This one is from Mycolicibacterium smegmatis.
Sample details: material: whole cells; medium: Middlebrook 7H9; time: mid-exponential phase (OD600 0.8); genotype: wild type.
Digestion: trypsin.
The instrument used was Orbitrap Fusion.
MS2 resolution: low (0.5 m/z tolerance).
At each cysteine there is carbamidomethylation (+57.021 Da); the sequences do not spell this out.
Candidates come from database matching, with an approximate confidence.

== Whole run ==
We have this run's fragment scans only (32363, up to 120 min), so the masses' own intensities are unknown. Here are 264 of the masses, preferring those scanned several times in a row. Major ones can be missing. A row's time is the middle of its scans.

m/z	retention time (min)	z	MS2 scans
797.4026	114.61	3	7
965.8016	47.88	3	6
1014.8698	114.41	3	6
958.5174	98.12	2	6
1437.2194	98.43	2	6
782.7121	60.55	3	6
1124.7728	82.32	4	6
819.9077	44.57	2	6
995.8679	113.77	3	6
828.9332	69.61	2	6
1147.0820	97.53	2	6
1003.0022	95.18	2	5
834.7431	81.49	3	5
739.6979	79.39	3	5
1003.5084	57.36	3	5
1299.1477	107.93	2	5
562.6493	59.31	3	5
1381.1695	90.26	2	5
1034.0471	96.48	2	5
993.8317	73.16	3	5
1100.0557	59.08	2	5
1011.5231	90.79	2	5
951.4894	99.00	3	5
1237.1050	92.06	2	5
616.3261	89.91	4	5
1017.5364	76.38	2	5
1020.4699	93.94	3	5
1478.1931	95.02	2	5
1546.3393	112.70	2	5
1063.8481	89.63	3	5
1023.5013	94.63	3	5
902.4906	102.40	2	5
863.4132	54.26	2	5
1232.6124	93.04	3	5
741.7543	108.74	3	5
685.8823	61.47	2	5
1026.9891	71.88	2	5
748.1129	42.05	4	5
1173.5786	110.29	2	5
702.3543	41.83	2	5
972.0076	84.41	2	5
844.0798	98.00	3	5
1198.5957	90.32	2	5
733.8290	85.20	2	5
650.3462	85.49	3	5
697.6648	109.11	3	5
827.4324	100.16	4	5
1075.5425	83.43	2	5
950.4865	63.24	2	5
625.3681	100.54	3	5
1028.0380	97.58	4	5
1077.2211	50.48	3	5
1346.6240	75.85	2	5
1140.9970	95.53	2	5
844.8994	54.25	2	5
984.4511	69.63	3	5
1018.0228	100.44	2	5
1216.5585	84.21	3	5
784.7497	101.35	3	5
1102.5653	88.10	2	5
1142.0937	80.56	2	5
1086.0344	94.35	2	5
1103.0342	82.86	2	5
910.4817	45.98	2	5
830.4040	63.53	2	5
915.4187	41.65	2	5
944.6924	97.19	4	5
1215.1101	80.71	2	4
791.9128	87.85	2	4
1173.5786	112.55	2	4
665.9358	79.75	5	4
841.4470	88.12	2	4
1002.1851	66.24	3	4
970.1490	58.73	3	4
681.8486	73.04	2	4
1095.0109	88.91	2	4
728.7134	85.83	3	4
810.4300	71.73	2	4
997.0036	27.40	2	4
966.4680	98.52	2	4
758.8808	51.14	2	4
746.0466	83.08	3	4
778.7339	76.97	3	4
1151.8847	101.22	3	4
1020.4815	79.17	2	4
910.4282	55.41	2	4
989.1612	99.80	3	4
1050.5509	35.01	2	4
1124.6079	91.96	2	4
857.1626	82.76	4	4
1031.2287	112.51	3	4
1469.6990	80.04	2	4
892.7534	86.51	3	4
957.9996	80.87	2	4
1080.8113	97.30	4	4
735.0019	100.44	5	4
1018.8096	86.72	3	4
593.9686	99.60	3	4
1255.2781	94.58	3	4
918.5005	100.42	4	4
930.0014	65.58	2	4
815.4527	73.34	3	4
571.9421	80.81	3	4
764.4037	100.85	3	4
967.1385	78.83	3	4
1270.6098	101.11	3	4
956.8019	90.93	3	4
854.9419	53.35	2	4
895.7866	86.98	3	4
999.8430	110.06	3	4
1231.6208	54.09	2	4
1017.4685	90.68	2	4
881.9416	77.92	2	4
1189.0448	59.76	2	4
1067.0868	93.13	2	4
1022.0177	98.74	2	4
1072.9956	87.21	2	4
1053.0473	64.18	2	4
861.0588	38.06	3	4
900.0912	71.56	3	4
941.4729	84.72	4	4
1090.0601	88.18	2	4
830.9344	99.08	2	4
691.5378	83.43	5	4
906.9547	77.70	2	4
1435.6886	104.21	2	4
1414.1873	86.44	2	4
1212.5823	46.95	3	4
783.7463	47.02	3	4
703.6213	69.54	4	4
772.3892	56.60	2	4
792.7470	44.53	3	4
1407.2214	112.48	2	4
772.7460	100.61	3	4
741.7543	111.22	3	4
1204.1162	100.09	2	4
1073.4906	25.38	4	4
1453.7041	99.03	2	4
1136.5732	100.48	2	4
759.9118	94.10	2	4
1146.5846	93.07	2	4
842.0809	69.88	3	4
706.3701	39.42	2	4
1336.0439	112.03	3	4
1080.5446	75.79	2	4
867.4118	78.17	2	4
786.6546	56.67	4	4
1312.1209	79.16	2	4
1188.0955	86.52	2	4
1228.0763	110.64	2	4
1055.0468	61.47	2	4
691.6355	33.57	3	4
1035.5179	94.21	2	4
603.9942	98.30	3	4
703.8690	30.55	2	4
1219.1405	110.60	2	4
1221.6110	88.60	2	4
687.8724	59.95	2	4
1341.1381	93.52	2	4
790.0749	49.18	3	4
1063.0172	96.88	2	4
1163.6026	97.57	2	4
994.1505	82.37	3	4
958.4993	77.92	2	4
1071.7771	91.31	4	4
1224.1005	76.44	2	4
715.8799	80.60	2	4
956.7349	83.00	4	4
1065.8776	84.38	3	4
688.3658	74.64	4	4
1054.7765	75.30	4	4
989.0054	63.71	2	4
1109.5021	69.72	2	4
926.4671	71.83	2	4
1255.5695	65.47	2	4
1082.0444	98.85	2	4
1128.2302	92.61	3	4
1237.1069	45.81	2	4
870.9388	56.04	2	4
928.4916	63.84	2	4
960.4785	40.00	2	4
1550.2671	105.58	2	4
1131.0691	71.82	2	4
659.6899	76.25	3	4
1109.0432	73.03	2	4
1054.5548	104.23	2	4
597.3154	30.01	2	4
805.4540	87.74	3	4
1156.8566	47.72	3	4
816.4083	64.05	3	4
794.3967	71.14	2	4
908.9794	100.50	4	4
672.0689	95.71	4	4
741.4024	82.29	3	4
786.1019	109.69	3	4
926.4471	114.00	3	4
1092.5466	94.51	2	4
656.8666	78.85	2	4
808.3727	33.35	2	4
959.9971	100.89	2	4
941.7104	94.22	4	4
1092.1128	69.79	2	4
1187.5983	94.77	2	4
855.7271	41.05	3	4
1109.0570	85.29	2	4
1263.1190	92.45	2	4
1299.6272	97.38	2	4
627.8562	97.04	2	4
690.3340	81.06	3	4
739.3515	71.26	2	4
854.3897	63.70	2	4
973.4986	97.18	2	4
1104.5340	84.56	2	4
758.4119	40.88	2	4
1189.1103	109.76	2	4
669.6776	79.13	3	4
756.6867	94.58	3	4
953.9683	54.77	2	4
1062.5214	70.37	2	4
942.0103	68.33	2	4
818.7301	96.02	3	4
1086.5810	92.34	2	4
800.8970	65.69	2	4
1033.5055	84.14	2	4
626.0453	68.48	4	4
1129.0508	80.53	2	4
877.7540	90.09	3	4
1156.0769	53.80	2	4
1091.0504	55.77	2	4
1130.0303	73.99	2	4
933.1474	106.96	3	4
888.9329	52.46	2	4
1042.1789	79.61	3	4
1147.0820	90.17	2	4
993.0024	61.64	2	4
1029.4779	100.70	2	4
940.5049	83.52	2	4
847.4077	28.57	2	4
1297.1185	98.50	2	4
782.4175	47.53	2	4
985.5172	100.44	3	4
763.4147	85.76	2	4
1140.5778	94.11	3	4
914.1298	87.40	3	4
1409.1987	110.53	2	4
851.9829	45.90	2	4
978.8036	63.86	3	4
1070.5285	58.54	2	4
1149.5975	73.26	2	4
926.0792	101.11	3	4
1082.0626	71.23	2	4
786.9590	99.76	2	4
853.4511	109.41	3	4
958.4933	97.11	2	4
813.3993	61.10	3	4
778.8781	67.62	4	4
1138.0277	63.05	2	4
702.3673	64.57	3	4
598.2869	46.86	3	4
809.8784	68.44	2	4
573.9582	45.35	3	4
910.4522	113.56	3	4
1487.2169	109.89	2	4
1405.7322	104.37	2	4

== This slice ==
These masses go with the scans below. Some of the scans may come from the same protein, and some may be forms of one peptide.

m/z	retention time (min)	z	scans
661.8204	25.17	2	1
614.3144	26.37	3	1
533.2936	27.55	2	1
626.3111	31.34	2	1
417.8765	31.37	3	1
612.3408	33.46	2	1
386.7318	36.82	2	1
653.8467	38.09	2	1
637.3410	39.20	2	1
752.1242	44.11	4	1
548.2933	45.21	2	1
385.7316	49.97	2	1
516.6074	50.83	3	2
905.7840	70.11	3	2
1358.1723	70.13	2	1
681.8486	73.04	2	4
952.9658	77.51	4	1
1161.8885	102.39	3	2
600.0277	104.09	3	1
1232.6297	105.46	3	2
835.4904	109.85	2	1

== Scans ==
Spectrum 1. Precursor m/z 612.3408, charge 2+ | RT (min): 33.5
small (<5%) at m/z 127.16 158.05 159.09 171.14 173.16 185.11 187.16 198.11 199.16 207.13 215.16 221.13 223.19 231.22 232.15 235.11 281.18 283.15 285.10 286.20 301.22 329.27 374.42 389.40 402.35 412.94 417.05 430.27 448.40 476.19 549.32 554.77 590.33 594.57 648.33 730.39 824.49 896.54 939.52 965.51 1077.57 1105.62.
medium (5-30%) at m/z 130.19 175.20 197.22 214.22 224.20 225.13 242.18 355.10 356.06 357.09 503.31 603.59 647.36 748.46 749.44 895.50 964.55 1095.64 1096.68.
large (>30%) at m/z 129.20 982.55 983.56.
Match: KISFTGSTGIGR [confident]
Protein: Succinic semialdehyde dehydrogenase (MSMEG_0582, A0QQ05)
Peak identities: y1-NH3 (158.05) | y1 (175.20) | b2-H2O (224.20) | y2 (232.15) | b2 (242.18) | a3 (301.22) | b3 (329.27) | y4 (402.35) | y5 (503.31) | a5 (549.32) | y6 (590.33) | precursor-H2O++ (603.59) | y7 (647.36) | y7 iso1 (648.33) | y8-H2O (730.39) | y8 (748.46) | y8 iso1 (749.44) | y9 (895.50) | y9 iso1 (896.54) | y10 (982.55) | y10 iso1 (983.56) | y11-H2O (1077.57) | y11 (1095.64) | y11 iso1 (1096.68)

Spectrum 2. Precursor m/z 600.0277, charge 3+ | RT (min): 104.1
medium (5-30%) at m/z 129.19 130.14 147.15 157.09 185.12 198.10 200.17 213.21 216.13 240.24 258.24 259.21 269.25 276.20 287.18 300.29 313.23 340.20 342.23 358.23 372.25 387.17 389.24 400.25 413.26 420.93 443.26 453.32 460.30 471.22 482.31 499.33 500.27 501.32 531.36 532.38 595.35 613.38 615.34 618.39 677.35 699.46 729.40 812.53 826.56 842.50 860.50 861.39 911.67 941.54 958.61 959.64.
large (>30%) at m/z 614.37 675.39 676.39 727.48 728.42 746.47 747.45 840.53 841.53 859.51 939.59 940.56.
Match: KVSLADLIVLAGSAAIEK [confident]
Protein: Catalase-peroxidase 2 (katG2, A0QXX7)
Peak identities: y1 (147.15) | a2 (200.17) | y2 (276.20) | a3 (287.18) | y3-NH3 (372.25) | y3 (389.24) | b8++ (420.93) | y4-NH3 (443.26) | y4 (460.30) | b5-NH3 (482.31) | b5 (499.33) | y5 (531.36) | b6 (614.37) | b6 iso1 (615.34) | y6 (618.39) | y7 (675.39) | y7 iso1 (676.39) | a7 (699.46) | b7 (727.48) | b7 iso1 (728.42) | y8 (746.47) | y8 iso1 (747.45) | a8 (812.53) | b8 (840.53) | b8 iso1 (841.53) | y9 (859.51) | y9 iso1 (860.50) | b9 (939.59) | b9 iso1 (940.56) | y10 (958.61) | y10 iso1 (959.64)

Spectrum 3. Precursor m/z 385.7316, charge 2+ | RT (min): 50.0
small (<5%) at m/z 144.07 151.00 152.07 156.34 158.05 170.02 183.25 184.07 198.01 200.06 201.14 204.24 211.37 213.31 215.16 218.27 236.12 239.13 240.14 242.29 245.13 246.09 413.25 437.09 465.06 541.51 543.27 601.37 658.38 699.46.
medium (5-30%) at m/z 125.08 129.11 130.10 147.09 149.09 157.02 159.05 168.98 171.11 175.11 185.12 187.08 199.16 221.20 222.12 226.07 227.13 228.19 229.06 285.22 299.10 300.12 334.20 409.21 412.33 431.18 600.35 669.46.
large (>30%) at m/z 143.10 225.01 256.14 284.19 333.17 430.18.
Match: AVGLPWK [confident]
Protein: Rhodanese domain protein (MSMEI_0752, I7FWY8)
Peak identities: y1-H2O (129.11) | y1-NH3 (130.10) | a2 (143.10) | y1 (147.09) | W immonium (159.05) | b2 (171.11) | b3 (228.19) | y2 (333.17) | y3 (430.18) | y3 iso1 (431.18) | y4 (543.27) | y5 (600.35) | y5 iso1 (601.37) | y6 (699.46)

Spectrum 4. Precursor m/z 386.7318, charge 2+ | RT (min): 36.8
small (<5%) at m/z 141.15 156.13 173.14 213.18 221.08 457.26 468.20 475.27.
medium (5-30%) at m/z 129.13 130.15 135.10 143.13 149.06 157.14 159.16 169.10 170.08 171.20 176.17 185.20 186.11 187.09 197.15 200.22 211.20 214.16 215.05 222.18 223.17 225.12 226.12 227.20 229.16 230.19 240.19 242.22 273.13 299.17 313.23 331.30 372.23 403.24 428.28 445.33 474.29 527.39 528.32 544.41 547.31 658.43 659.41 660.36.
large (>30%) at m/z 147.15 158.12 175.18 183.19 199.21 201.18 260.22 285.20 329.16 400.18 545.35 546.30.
Match: LDVNALK [confident]
Protein: Catalase-peroxidase 2 (katG2, A0QXX7)
Peak identities: y1-H2O (129.13) | y1 (147.15) | a2 (201.18) | b2-H2O (211.20) | y4++ (223.17) | b2 (229.16) | y2-H2O (242.22) | y2 (260.22) | y3-H2O (313.23) | y3 (331.30) | y4-NH3 (428.28) | y4 (445.33) | y5-NH3 (527.39) | y5 (544.41) | y6 (659.41) | y6 iso1 (660.36)

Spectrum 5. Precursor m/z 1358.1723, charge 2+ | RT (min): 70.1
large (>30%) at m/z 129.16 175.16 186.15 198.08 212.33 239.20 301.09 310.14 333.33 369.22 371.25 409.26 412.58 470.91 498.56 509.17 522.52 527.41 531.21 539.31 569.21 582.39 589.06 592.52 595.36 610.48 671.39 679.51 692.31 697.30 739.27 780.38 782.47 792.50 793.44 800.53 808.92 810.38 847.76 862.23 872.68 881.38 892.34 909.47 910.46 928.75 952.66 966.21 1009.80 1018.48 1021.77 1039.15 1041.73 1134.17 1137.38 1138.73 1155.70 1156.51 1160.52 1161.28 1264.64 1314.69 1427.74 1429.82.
Match: THGAGDASLVGPEPEAAPIEQQGLGWK [probable]
Protein: Catalase-peroxidase 2 (katG2, A0QXX7)
Peak identities: y1-H2O (129.16) | b2 (239.20) | y2 (333.33) | b6 (539.31) | b7 (610.48) | b8 (697.30) | b9-H2O (792.50) | b9 (810.38) | b10 (909.47) | b10 iso1 (910.46) | y10 (1155.70)

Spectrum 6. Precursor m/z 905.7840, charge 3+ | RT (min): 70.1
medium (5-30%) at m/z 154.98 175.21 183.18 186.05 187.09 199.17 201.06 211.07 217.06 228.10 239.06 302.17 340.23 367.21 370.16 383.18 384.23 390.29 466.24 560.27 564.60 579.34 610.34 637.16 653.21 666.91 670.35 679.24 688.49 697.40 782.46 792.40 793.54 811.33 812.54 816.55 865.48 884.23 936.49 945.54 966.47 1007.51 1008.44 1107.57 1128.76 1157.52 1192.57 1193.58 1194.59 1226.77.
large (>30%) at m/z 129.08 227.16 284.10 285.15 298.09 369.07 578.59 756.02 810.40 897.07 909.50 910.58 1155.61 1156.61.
The same neutral mass as scan 5, in a different charge state and at about the same time. Recurring here: that scan's b2, b7, b8, b9, b10 and y10.
Match: THGAGDASLVGPEPEAAPIEQQGLGWK [confident]
Protein: Catalase-peroxidase 2 (katG2, A0QXX7)
Peak identities: y1-H2O (129.08) | a2 (211.07) | b2 (239.06) | b4 (367.21) | y3 (390.29) | y5 (560.27) | y10++ (578.59) | b7 (610.34) | y6-H2O (670.35) | b8-H2O (679.24) | y6 (688.49) | b8 (697.40) | b9-H2O (792.40) | b9-H2O iso1 (793.54) | b9 (810.40) | b9 iso1 (811.33) | y7 (816.55) | b10 (909.50) | b10 iso1 (910.58) | y8 (945.54) | b11 (966.47) | y10 (1155.61) | y10 iso1 (1156.61) | b13 (1192.57) | y11 (1226.77)

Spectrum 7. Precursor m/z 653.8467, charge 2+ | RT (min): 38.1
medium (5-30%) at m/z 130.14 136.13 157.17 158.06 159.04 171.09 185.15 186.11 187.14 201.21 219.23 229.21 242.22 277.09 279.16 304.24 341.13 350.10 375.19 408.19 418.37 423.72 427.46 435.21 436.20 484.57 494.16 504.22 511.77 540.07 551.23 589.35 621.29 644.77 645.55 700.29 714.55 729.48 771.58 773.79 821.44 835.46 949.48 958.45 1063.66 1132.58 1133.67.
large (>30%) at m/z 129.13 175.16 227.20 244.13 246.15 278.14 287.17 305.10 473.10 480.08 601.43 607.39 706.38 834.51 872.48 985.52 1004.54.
Match: SRNDQVATLFR [confident]
Protein: Argininosuccinate lyase (argH, A0QYS5)
Peak identities: y1-H2O (157.17) | y1 (175.16) | b2-NH3 (227.20) | b2 (244.13) | y2-H2O or y5++ (304.24) | b3-NH3 (341.13) | y3 (435.21) | b4 (473.10) | y5-H2O (589.35) | b5 or y10-H2O++ (601.43) | y5 (607.39) | precursor-H2O++ (644.77) | b6 (700.29) | y6 (706.38) | y7 (834.51) | y7 iso1 (835.46) | b8 (872.48) | y8 (949.48) | b9 (985.52) | y9 (1063.66) | b10 (1132.58) | b10 iso1 (1133.67)

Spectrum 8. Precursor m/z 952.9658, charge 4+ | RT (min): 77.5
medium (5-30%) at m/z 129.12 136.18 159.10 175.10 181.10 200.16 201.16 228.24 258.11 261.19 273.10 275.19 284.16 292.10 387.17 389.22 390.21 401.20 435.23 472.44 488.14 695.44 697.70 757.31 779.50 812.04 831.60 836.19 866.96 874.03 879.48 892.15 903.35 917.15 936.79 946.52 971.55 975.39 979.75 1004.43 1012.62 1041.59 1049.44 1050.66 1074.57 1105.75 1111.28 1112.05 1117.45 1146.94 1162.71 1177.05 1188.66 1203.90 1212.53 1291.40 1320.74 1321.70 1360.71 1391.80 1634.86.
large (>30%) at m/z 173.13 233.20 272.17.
Match: AAKDGGYNVTVPFAPGRTDASQENTDVESFAVLEPR [probable]
Protein: Catalase-peroxidase 2 (katG2, A0QXX7)
Peak identities: y1 (175.10) | y2 (272.17) | b8++ (389.22) | y3 (401.20) | y7 (831.60) | y24+++ (879.48) | y17++ (946.52) | y18++ (1004.43) | b35+++ (1212.53) | b13 (1320.74) | b13 iso1 (1321.70) | b14 (1391.80)

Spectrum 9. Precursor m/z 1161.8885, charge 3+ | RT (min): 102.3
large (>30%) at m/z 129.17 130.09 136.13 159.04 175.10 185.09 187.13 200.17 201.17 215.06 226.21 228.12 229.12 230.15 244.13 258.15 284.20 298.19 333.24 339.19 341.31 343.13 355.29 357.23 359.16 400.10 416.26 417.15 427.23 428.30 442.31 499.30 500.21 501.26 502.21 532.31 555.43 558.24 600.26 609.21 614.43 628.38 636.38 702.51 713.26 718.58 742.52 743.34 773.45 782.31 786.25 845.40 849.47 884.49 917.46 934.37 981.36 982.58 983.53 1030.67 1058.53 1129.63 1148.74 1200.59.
Match: GADATFDVHDPATGEVIAAVSDGSAADAVAAVDAAQK [probable]
Protein: Succinic semialdehyde dehydrogenase (MSMEG_0582, A0QQ05)
Peak identities: b2 or y1-H2O (129.17) | b3 (244.13) | b5 (416.26) | y4 (417.15) | y5 (532.31) | y7 (702.51) | y8 (773.45) | b18++ (884.49) | y11 (1058.53) | y12 (1129.63) | y13 (1200.59)

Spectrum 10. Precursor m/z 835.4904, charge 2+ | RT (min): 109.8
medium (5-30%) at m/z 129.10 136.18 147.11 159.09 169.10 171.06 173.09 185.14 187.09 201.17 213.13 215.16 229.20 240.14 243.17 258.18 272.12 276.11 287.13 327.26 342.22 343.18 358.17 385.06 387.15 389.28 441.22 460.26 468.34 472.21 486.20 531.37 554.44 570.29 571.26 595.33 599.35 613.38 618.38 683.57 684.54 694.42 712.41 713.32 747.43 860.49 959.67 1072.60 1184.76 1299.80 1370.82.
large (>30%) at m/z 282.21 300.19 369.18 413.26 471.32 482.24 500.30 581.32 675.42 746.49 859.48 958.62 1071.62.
Against scan 2, this peptide measures about 128.10 Da lighter. The peaks in common include that scan's y3, y4, y5, y6, y7, y8, y9 and y10. Shifted by that mass: that scan's b6 to 486.20 (b5 here), b7 to 599.35 (b6 here), b8 to 712.41 (b7 here).
Match: VSLADLIVLAGSAAIEK [confident]
Protein: Catalase-peroxidase 2 (katG2, A0QXX7)
Peak identities: y1-H2O (129.10) | y1 (147.11) | a2 (159.09) | b2-H2O (169.10) | b2 (187.09) | y2-H2O (258.18) | a3 (272.12) | y2 (276.11) | b3-H2O (282.21) | b3 (300.19) | a4 (343.18) | y3 (389.28) | y4 (460.26) | b5-H2O (468.34) | b5 (486.20) | y5 (531.37) | b6-H2O (581.32) | b6 (599.35) | y6 (618.38) | y7 (675.42) | b7-H2O (694.42) | b7 (712.41) | y8 (746.49) | y8 iso1 (747.43) | y9 (859.48) | y9 iso1 (860.49) | y10 (958.62) | y10 iso1 (959.67) | y11 (1071.62) | y11 iso1 (1072.60) | y12 (1184.76) | y13 (1299.80) | y14 (1370.82)

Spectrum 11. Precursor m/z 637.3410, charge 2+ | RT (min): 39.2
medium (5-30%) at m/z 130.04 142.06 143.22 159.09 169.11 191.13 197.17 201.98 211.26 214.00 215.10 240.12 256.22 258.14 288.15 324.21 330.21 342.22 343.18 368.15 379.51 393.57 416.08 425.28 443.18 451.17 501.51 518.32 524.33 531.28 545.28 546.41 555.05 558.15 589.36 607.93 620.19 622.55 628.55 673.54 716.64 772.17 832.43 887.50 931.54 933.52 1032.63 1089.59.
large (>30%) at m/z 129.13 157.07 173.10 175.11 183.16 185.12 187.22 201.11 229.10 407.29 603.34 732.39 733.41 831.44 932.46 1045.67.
Match: EVLTVEGSVNAR [confident]
Protein: Argininosuccinate lyase (argH, A0QYS5)
Peak identities: y1-H2O (157.07) | y1 (175.11) | a2 (201.11) | b2 (229.10) | b3-H2O (324.21) | b3 (342.22) | y3-NH3 (343.18) | b4-H2O (425.28) | b4 (443.18) | b5-H2O (524.33) | y5 (546.41) | y6 (603.34) | precursor-H2O++ (628.55) | y7 (732.39) | y7 iso1 (733.41) | y8 (831.44) | y8 iso1 (832.43) | y9 (932.46) | y9 iso1 (933.52) | y10 (1045.67)

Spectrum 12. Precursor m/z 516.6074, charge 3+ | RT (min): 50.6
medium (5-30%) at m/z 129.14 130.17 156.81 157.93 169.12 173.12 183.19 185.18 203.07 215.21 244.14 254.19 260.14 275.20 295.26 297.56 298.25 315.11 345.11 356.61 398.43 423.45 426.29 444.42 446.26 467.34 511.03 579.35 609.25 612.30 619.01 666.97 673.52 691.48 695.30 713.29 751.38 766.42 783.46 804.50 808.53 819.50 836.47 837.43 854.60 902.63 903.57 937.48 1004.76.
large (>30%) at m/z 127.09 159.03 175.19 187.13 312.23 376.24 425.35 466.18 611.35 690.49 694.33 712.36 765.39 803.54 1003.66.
Match: RPPDLDAATWLHR [confident]
Protein: EthD domain-containing protein (MSMEI_3487, I7FEQ8)
Peak identities: a1 (129.14) | y2++ (156.81) | W immonium (159.03) | y1 (175.19) | b2 (254.19) | y2 (312.23) | y3 (425.35) | y3 iso1 (426.29) | b4 (466.18) | b4 iso1 (467.34) | b5 (579.35) | y4 (611.35) | y4 iso1 (612.30) | b11++ (619.01) | b6 (694.33) | b6 iso1 (695.30) | y5 (712.36) | y5 iso1 (713.29) | b7 (765.39) | b7 iso1 (766.42) | y6 (783.46) | b8 (836.47) | b8 iso1 (837.43) | y7 (854.60) | b9 (937.48)

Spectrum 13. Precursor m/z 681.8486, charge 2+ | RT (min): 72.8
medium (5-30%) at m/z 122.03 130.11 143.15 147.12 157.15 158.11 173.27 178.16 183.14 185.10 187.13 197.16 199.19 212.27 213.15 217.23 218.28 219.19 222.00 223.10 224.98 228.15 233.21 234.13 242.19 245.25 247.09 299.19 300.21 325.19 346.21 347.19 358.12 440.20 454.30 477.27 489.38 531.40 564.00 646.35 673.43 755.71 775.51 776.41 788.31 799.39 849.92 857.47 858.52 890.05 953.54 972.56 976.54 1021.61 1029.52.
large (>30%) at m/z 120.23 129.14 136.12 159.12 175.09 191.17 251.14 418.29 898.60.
Match: FADGPSDALAALSK [confident]
Protein: Argininosuccinate lyase (argH, A0QYS5)
Peak identities: y1-H2O (129.14) | y1 (147.12) | a2 (191.17) | y2-NH3 (217.23) | b2 (219.19) | y2 (234.13) | y4 (418.29) | y5 (489.38) | y7 (673.43) | y8 (788.31) | y10 (972.56) | y11 (1029.52)

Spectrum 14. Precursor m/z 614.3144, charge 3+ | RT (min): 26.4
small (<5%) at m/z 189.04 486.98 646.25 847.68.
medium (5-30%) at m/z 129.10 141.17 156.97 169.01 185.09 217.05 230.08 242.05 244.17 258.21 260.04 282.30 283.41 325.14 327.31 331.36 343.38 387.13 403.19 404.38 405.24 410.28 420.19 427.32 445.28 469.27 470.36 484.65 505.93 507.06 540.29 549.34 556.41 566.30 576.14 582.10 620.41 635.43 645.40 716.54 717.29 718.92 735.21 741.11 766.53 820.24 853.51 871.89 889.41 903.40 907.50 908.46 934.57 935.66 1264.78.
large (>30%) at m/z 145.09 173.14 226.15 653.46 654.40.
Match: TASTSESENPAIPSPKPK [confident]
Protein: Catalase-peroxidase 2 (katG2, A0QXX7)
Peak identities: y1-H2O (129.10) | a2 (145.09) | b2 (173.14) | y2-H2O (226.15) | y2 (244.17) | b3 (260.04) | y6++ (327.31) | b9-H2O++ (445.28) | y4 (469.27) | y4 iso1 (470.36) | a6 (549.34) | y5 (556.41) | y6-H2O (635.43) | y6 (653.46) | y6 iso1 (654.40) | y14++ (741.11) | y7 (766.53) | b9-H2O (889.41) | b9 (907.50) | b9 iso1 (908.46) | y9 (934.57) | y9 iso1 (935.66) | y12 (1264.78)

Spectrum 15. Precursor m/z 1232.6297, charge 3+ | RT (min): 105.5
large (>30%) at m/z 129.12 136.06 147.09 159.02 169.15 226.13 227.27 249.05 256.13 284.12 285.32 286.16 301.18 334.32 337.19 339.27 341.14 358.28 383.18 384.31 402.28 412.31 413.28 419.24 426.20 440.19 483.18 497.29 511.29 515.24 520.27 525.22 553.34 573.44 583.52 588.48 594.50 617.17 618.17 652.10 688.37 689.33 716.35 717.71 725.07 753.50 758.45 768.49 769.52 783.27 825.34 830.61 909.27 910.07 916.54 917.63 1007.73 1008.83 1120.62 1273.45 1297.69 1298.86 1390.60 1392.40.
Match: YLGPWVAEPQLWQDPVPAVDHPLVDDQDIAALK [probable]
Protein: Catalase-peroxidase 2 (katG2, A0QXX7)
Peak identities: y1-H2O (129.12) | Y immonium (136.06) | y1 (147.09) | W immonium (159.02) | a2 (249.05) | b3 (334.32) | y4 (402.28) | y5-H2O (497.29) | y5 (515.24) | b5 (617.17) | b6 (716.35) | y7 (758.45) | y17++ (909.27) | b8 (916.54) | y12 (1297.69) | y25++ (1390.60)

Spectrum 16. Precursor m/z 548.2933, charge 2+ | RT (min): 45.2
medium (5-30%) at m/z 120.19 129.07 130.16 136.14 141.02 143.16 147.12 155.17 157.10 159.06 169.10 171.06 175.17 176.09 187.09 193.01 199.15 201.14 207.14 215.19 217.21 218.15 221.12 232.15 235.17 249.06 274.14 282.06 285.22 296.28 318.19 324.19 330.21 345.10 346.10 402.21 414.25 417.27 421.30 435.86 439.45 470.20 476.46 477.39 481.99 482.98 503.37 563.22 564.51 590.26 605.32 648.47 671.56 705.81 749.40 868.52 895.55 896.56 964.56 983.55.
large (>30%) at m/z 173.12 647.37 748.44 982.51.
Compared with scan 1, this peptide measures about 128.09 Da lighter. The peaks in common include scan 1's y2, y4, y5, y6, y7, y8, y9 and y10. Shifted by that mass: scan 1's b3 to 201.14 (b2 here).
Match: ISFTGSTGIGR [confident]
Protein: Succinic semialdehyde dehydrogenase (MSMEG_0582, A0QQ05)
Peak identities: F immonium (120.19) | y1-H2O (157.10) | a2 (173.12) | y1 (175.17) | b2 (201.14) | y2 (232.15) | y7++ (324.19) | b3-H2O (330.21) | y3 (345.10) | y4 (402.21) | a4 (421.30) | y5 (503.37) | y6 (590.26) | y7 (647.37) | y7 iso1 (648.47) | y8 (748.44) | y8 iso1 (749.40) | y9 (895.55) | y9 iso1 (896.56) | y10 (982.51) | y10 iso1 (983.55)

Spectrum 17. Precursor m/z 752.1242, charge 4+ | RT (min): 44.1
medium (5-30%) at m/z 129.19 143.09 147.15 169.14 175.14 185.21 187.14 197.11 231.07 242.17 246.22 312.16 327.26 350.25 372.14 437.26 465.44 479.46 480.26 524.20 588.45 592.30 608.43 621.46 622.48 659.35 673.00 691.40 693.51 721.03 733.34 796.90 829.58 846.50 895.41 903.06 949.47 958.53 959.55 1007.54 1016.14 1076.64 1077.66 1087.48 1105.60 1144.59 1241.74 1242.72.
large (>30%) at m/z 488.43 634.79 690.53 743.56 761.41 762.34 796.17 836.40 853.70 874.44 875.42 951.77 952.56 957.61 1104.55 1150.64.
Match: RPESYGALTEPVDPDHPYGAGHAATAVVK [confident]
Protein: Hydrolase, carbon-nitrogen family protein (MSMEG_0443, A0QPL8)
Peak identities: a1 (129.19) | y1 (147.15) | y2 (246.22) | y3-H2O (327.26) | b9++ (488.43) | y6 (588.45) | y13++ or b17+++ (621.46) | y19+++ (634.79) | y7 (659.35) | b7 (761.41) | b7 iso1 (762.34) | y16++ (796.17) | a8 or y25+++ (846.50) | y17++ (853.70) | b8 (874.44) | y18++ (903.06) | y19++ (951.77) | b9-H2O (957.61) | y20++ (1016.14) | b10 (1104.55) | y12 (1144.59) | y13 (1241.74) | y13 iso1 (1242.72)

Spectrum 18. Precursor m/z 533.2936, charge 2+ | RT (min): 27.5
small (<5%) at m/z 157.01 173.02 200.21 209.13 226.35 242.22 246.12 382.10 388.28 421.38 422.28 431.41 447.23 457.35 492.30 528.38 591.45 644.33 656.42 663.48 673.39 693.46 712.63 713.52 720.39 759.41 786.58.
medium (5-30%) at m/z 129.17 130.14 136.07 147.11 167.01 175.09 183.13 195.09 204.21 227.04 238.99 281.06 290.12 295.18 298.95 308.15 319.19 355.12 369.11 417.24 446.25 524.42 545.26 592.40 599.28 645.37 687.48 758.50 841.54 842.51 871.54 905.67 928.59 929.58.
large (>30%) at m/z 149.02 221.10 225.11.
Match: HGILIDGNAR [confident]
Protein: Succinic semialdehyde dehydrogenase (MSMEG_0582, A0QQ05)
Peak identities: a2 (167.01) | y1 (175.09) | b2 (195.09) | y2 (246.12) | b3-H2O (290.12) | b3 (308.15) | y4 (417.24) | b4 (421.38) | precursor-H2O++ (524.42) | y6 (645.37) | y7 (758.50) | y7 iso1 (759.41) | y8 (871.54) | y9 (928.59) | y9 iso1 (929.58)

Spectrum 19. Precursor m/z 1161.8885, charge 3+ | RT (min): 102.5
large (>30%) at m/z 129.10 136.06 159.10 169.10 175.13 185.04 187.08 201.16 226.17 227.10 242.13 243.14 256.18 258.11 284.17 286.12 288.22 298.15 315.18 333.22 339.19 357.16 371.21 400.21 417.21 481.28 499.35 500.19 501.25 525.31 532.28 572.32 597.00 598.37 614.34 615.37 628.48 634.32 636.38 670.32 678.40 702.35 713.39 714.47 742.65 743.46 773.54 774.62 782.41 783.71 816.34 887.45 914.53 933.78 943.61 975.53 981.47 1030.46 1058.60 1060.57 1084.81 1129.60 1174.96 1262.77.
The same precursor as scan 9 and at about the same time. The peaks in common include that scan's y4, y5, y7, y8, y11 and y12.
Match: GADATFDVHDPATGEVIAAVSDGSAADAVAAVDAAQK [probable]
Protein: Succinic semialdehyde dehydrogenase (MSMEG_0582, A0QQ05)
Peak identities: b2 (129.10) | b4 (315.18) | y4 (417.21) | y5 (532.28) | b14++ or b7 (678.40) | y7 (702.35) | y8 (773.54) | y10 (943.61) | y11 (1058.60) | y12 (1129.60)

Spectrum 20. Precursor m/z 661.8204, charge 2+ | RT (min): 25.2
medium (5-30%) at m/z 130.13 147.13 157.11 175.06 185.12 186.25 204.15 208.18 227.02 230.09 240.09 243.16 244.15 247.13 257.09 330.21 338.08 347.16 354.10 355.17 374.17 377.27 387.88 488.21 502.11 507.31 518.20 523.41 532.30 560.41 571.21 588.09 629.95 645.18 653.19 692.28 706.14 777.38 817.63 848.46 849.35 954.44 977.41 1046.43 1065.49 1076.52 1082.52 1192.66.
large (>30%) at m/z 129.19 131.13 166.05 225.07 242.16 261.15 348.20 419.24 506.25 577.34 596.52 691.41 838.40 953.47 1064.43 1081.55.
Match: IQQDFNASASGGK [confident]
Protein: Catalase-peroxidase 2 (katG2, A0QXX7)
Peak identities: y1-H2O (129.19) | y1 (147.13) | y2 (204.15) | b2-NH3 (225.07) | b2 (242.16) | y3-NH3 (244.15) | y3 (261.15) | y4-H2O (330.21) | y4 (348.20) | y5 (419.24) | y6 (506.25) | y6 iso1 (507.31) | y7 (577.34) | y8 (691.41) | y8 iso1 (692.28) | y9 (838.40) | y10 (953.47) | y10 iso1 (954.44) | y11 (1081.55) | y11 iso1 (1082.52)

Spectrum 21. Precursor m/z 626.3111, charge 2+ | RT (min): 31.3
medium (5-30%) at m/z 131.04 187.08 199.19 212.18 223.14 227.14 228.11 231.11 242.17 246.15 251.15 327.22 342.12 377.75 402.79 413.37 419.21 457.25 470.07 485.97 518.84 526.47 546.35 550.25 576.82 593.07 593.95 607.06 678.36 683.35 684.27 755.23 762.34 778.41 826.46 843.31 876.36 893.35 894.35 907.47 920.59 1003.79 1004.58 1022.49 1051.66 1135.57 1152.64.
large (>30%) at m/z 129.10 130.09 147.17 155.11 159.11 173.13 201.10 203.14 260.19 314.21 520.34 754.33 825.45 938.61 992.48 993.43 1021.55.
Match: VMNNDRFDLK [confident]
Protein: Catalase-peroxidase 2 (katG2, A0QXX7)
Peak identities: y1-H2O (129.10) | y1 (147.17) | a2 (203.14) | b2 (231.11) | y2-H2O (242.17) | y2 (260.19) | b3-H2O (327.22) | y9++ (576.82) | y5 (678.36) | y7 (907.47) | b8 (992.48) | b8 iso1 (993.43) | y8 (1021.55) | y8 iso1 (1022.49) | y9-NH3 (1135.57) | y9 (1152.64)

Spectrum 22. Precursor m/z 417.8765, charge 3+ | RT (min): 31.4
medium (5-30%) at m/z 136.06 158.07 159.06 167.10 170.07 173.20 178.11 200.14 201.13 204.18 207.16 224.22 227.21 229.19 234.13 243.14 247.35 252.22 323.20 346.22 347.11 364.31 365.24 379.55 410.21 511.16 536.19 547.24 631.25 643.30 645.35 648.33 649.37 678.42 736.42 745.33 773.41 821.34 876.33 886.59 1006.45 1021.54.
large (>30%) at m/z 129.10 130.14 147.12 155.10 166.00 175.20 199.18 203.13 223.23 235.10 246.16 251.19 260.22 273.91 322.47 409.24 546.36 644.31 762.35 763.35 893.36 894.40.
Same neutral mass as scan 21, in a different charge state and at about the same time. The peaks in common include that scan's y1, y2, y5 and y8.
Match: VMNNDRFDLK [probable]
Protein: Catalase-peroxidase 2 (katG2, A0QXX7)
Peak identities: y1-H2O (129.10) | y1 (147.12) | a2 (203.13) | y2-NH3 (243.14) | y2 (260.22) | y8++ (511.16) | y5 (678.42) | y8 (1021.54)

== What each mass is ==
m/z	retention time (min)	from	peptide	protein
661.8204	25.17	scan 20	IQQDFNASASGGK	katG2
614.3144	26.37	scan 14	TASTSESENPAIPSPKPK	katG2
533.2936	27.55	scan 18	HGILIDGNAR	Succinic semialdehyde dehydrogenase (A0QQ05)
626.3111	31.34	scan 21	VMNNDRFDLK	katG2
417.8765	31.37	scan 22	VMNNDRFDLK	katG2
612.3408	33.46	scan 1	KISFTGSTGIGR	Succinic semialdehyde dehydrogenase (A0QQ05)
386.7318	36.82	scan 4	LDVNALK	katG2
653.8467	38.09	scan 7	SRNDQVATLFR	argH
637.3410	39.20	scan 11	EVLTVEGSVNAR	argH
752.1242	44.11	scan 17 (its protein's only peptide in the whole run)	RPESYGALTEPVDPDHPYGAGHAATAVVK	Hydrolase, carbon-nitrogen family protein (A0QPL8) (rests on one peptide)
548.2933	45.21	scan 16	ISFTGSTGIGR	Succinic semialdehyde dehydrogenase (A0QQ05)
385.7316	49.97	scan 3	AVGLPWK	Rhodanese domain protein (I7FWY8)
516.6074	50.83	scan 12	RPPDLDAATWLHR	EthD domain-containing protein (I7FEQ8)
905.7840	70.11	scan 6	THGAGDASLVGPEPEAAPIEQQGLGWK	katG2
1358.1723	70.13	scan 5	THGAGDASLVGPEPEAAPIEQQGLGWK	katG2
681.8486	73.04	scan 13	FADGPSDALAALSK	argH
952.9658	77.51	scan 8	AAKDGGYNVTVPFAPGRTDASQENTDVESFAVLEPR	katG2
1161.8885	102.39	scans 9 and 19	GADATFDVHDPATGEVIAAVSDGSAADAVAAVDAAQK	Succinic semialdehyde dehydrogenase (A0QQ05)
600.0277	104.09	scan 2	KVSLADLIVLAGSAAIEK	katG2
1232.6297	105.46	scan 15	YLGPWVAEPQLWQDPVPAVDHPLVDDQDIAALK	katG2
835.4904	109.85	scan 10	VSLADLIVLAGSAAIEK	katG2

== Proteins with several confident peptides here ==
- Scans 1, 9, 16, 18 and 19: 4 peptides of Succinic semialdehyde dehydrogenase (MSMEG_0582, A0QQ05). These scans cover residues 14-60 and 230-241 of its 484 residues.
- Scans 2, 4, 5, 6, 8, 10, 14, 15, 20, 21 and 22: 9 peptides of Catalase-peroxidase 2 (katG2, A0QXX7). These scans cover residues 17-34, 77-83, 284-310, 435-467, 531-597 and 739-748 of its 748 residues.
- Scans 7, 11 and 13: 3 peptides of Argininosuccinate lyase (argH, A0QYS5). These scans cover residues 13-26, 113-123 and 428-439 of its 469 residues.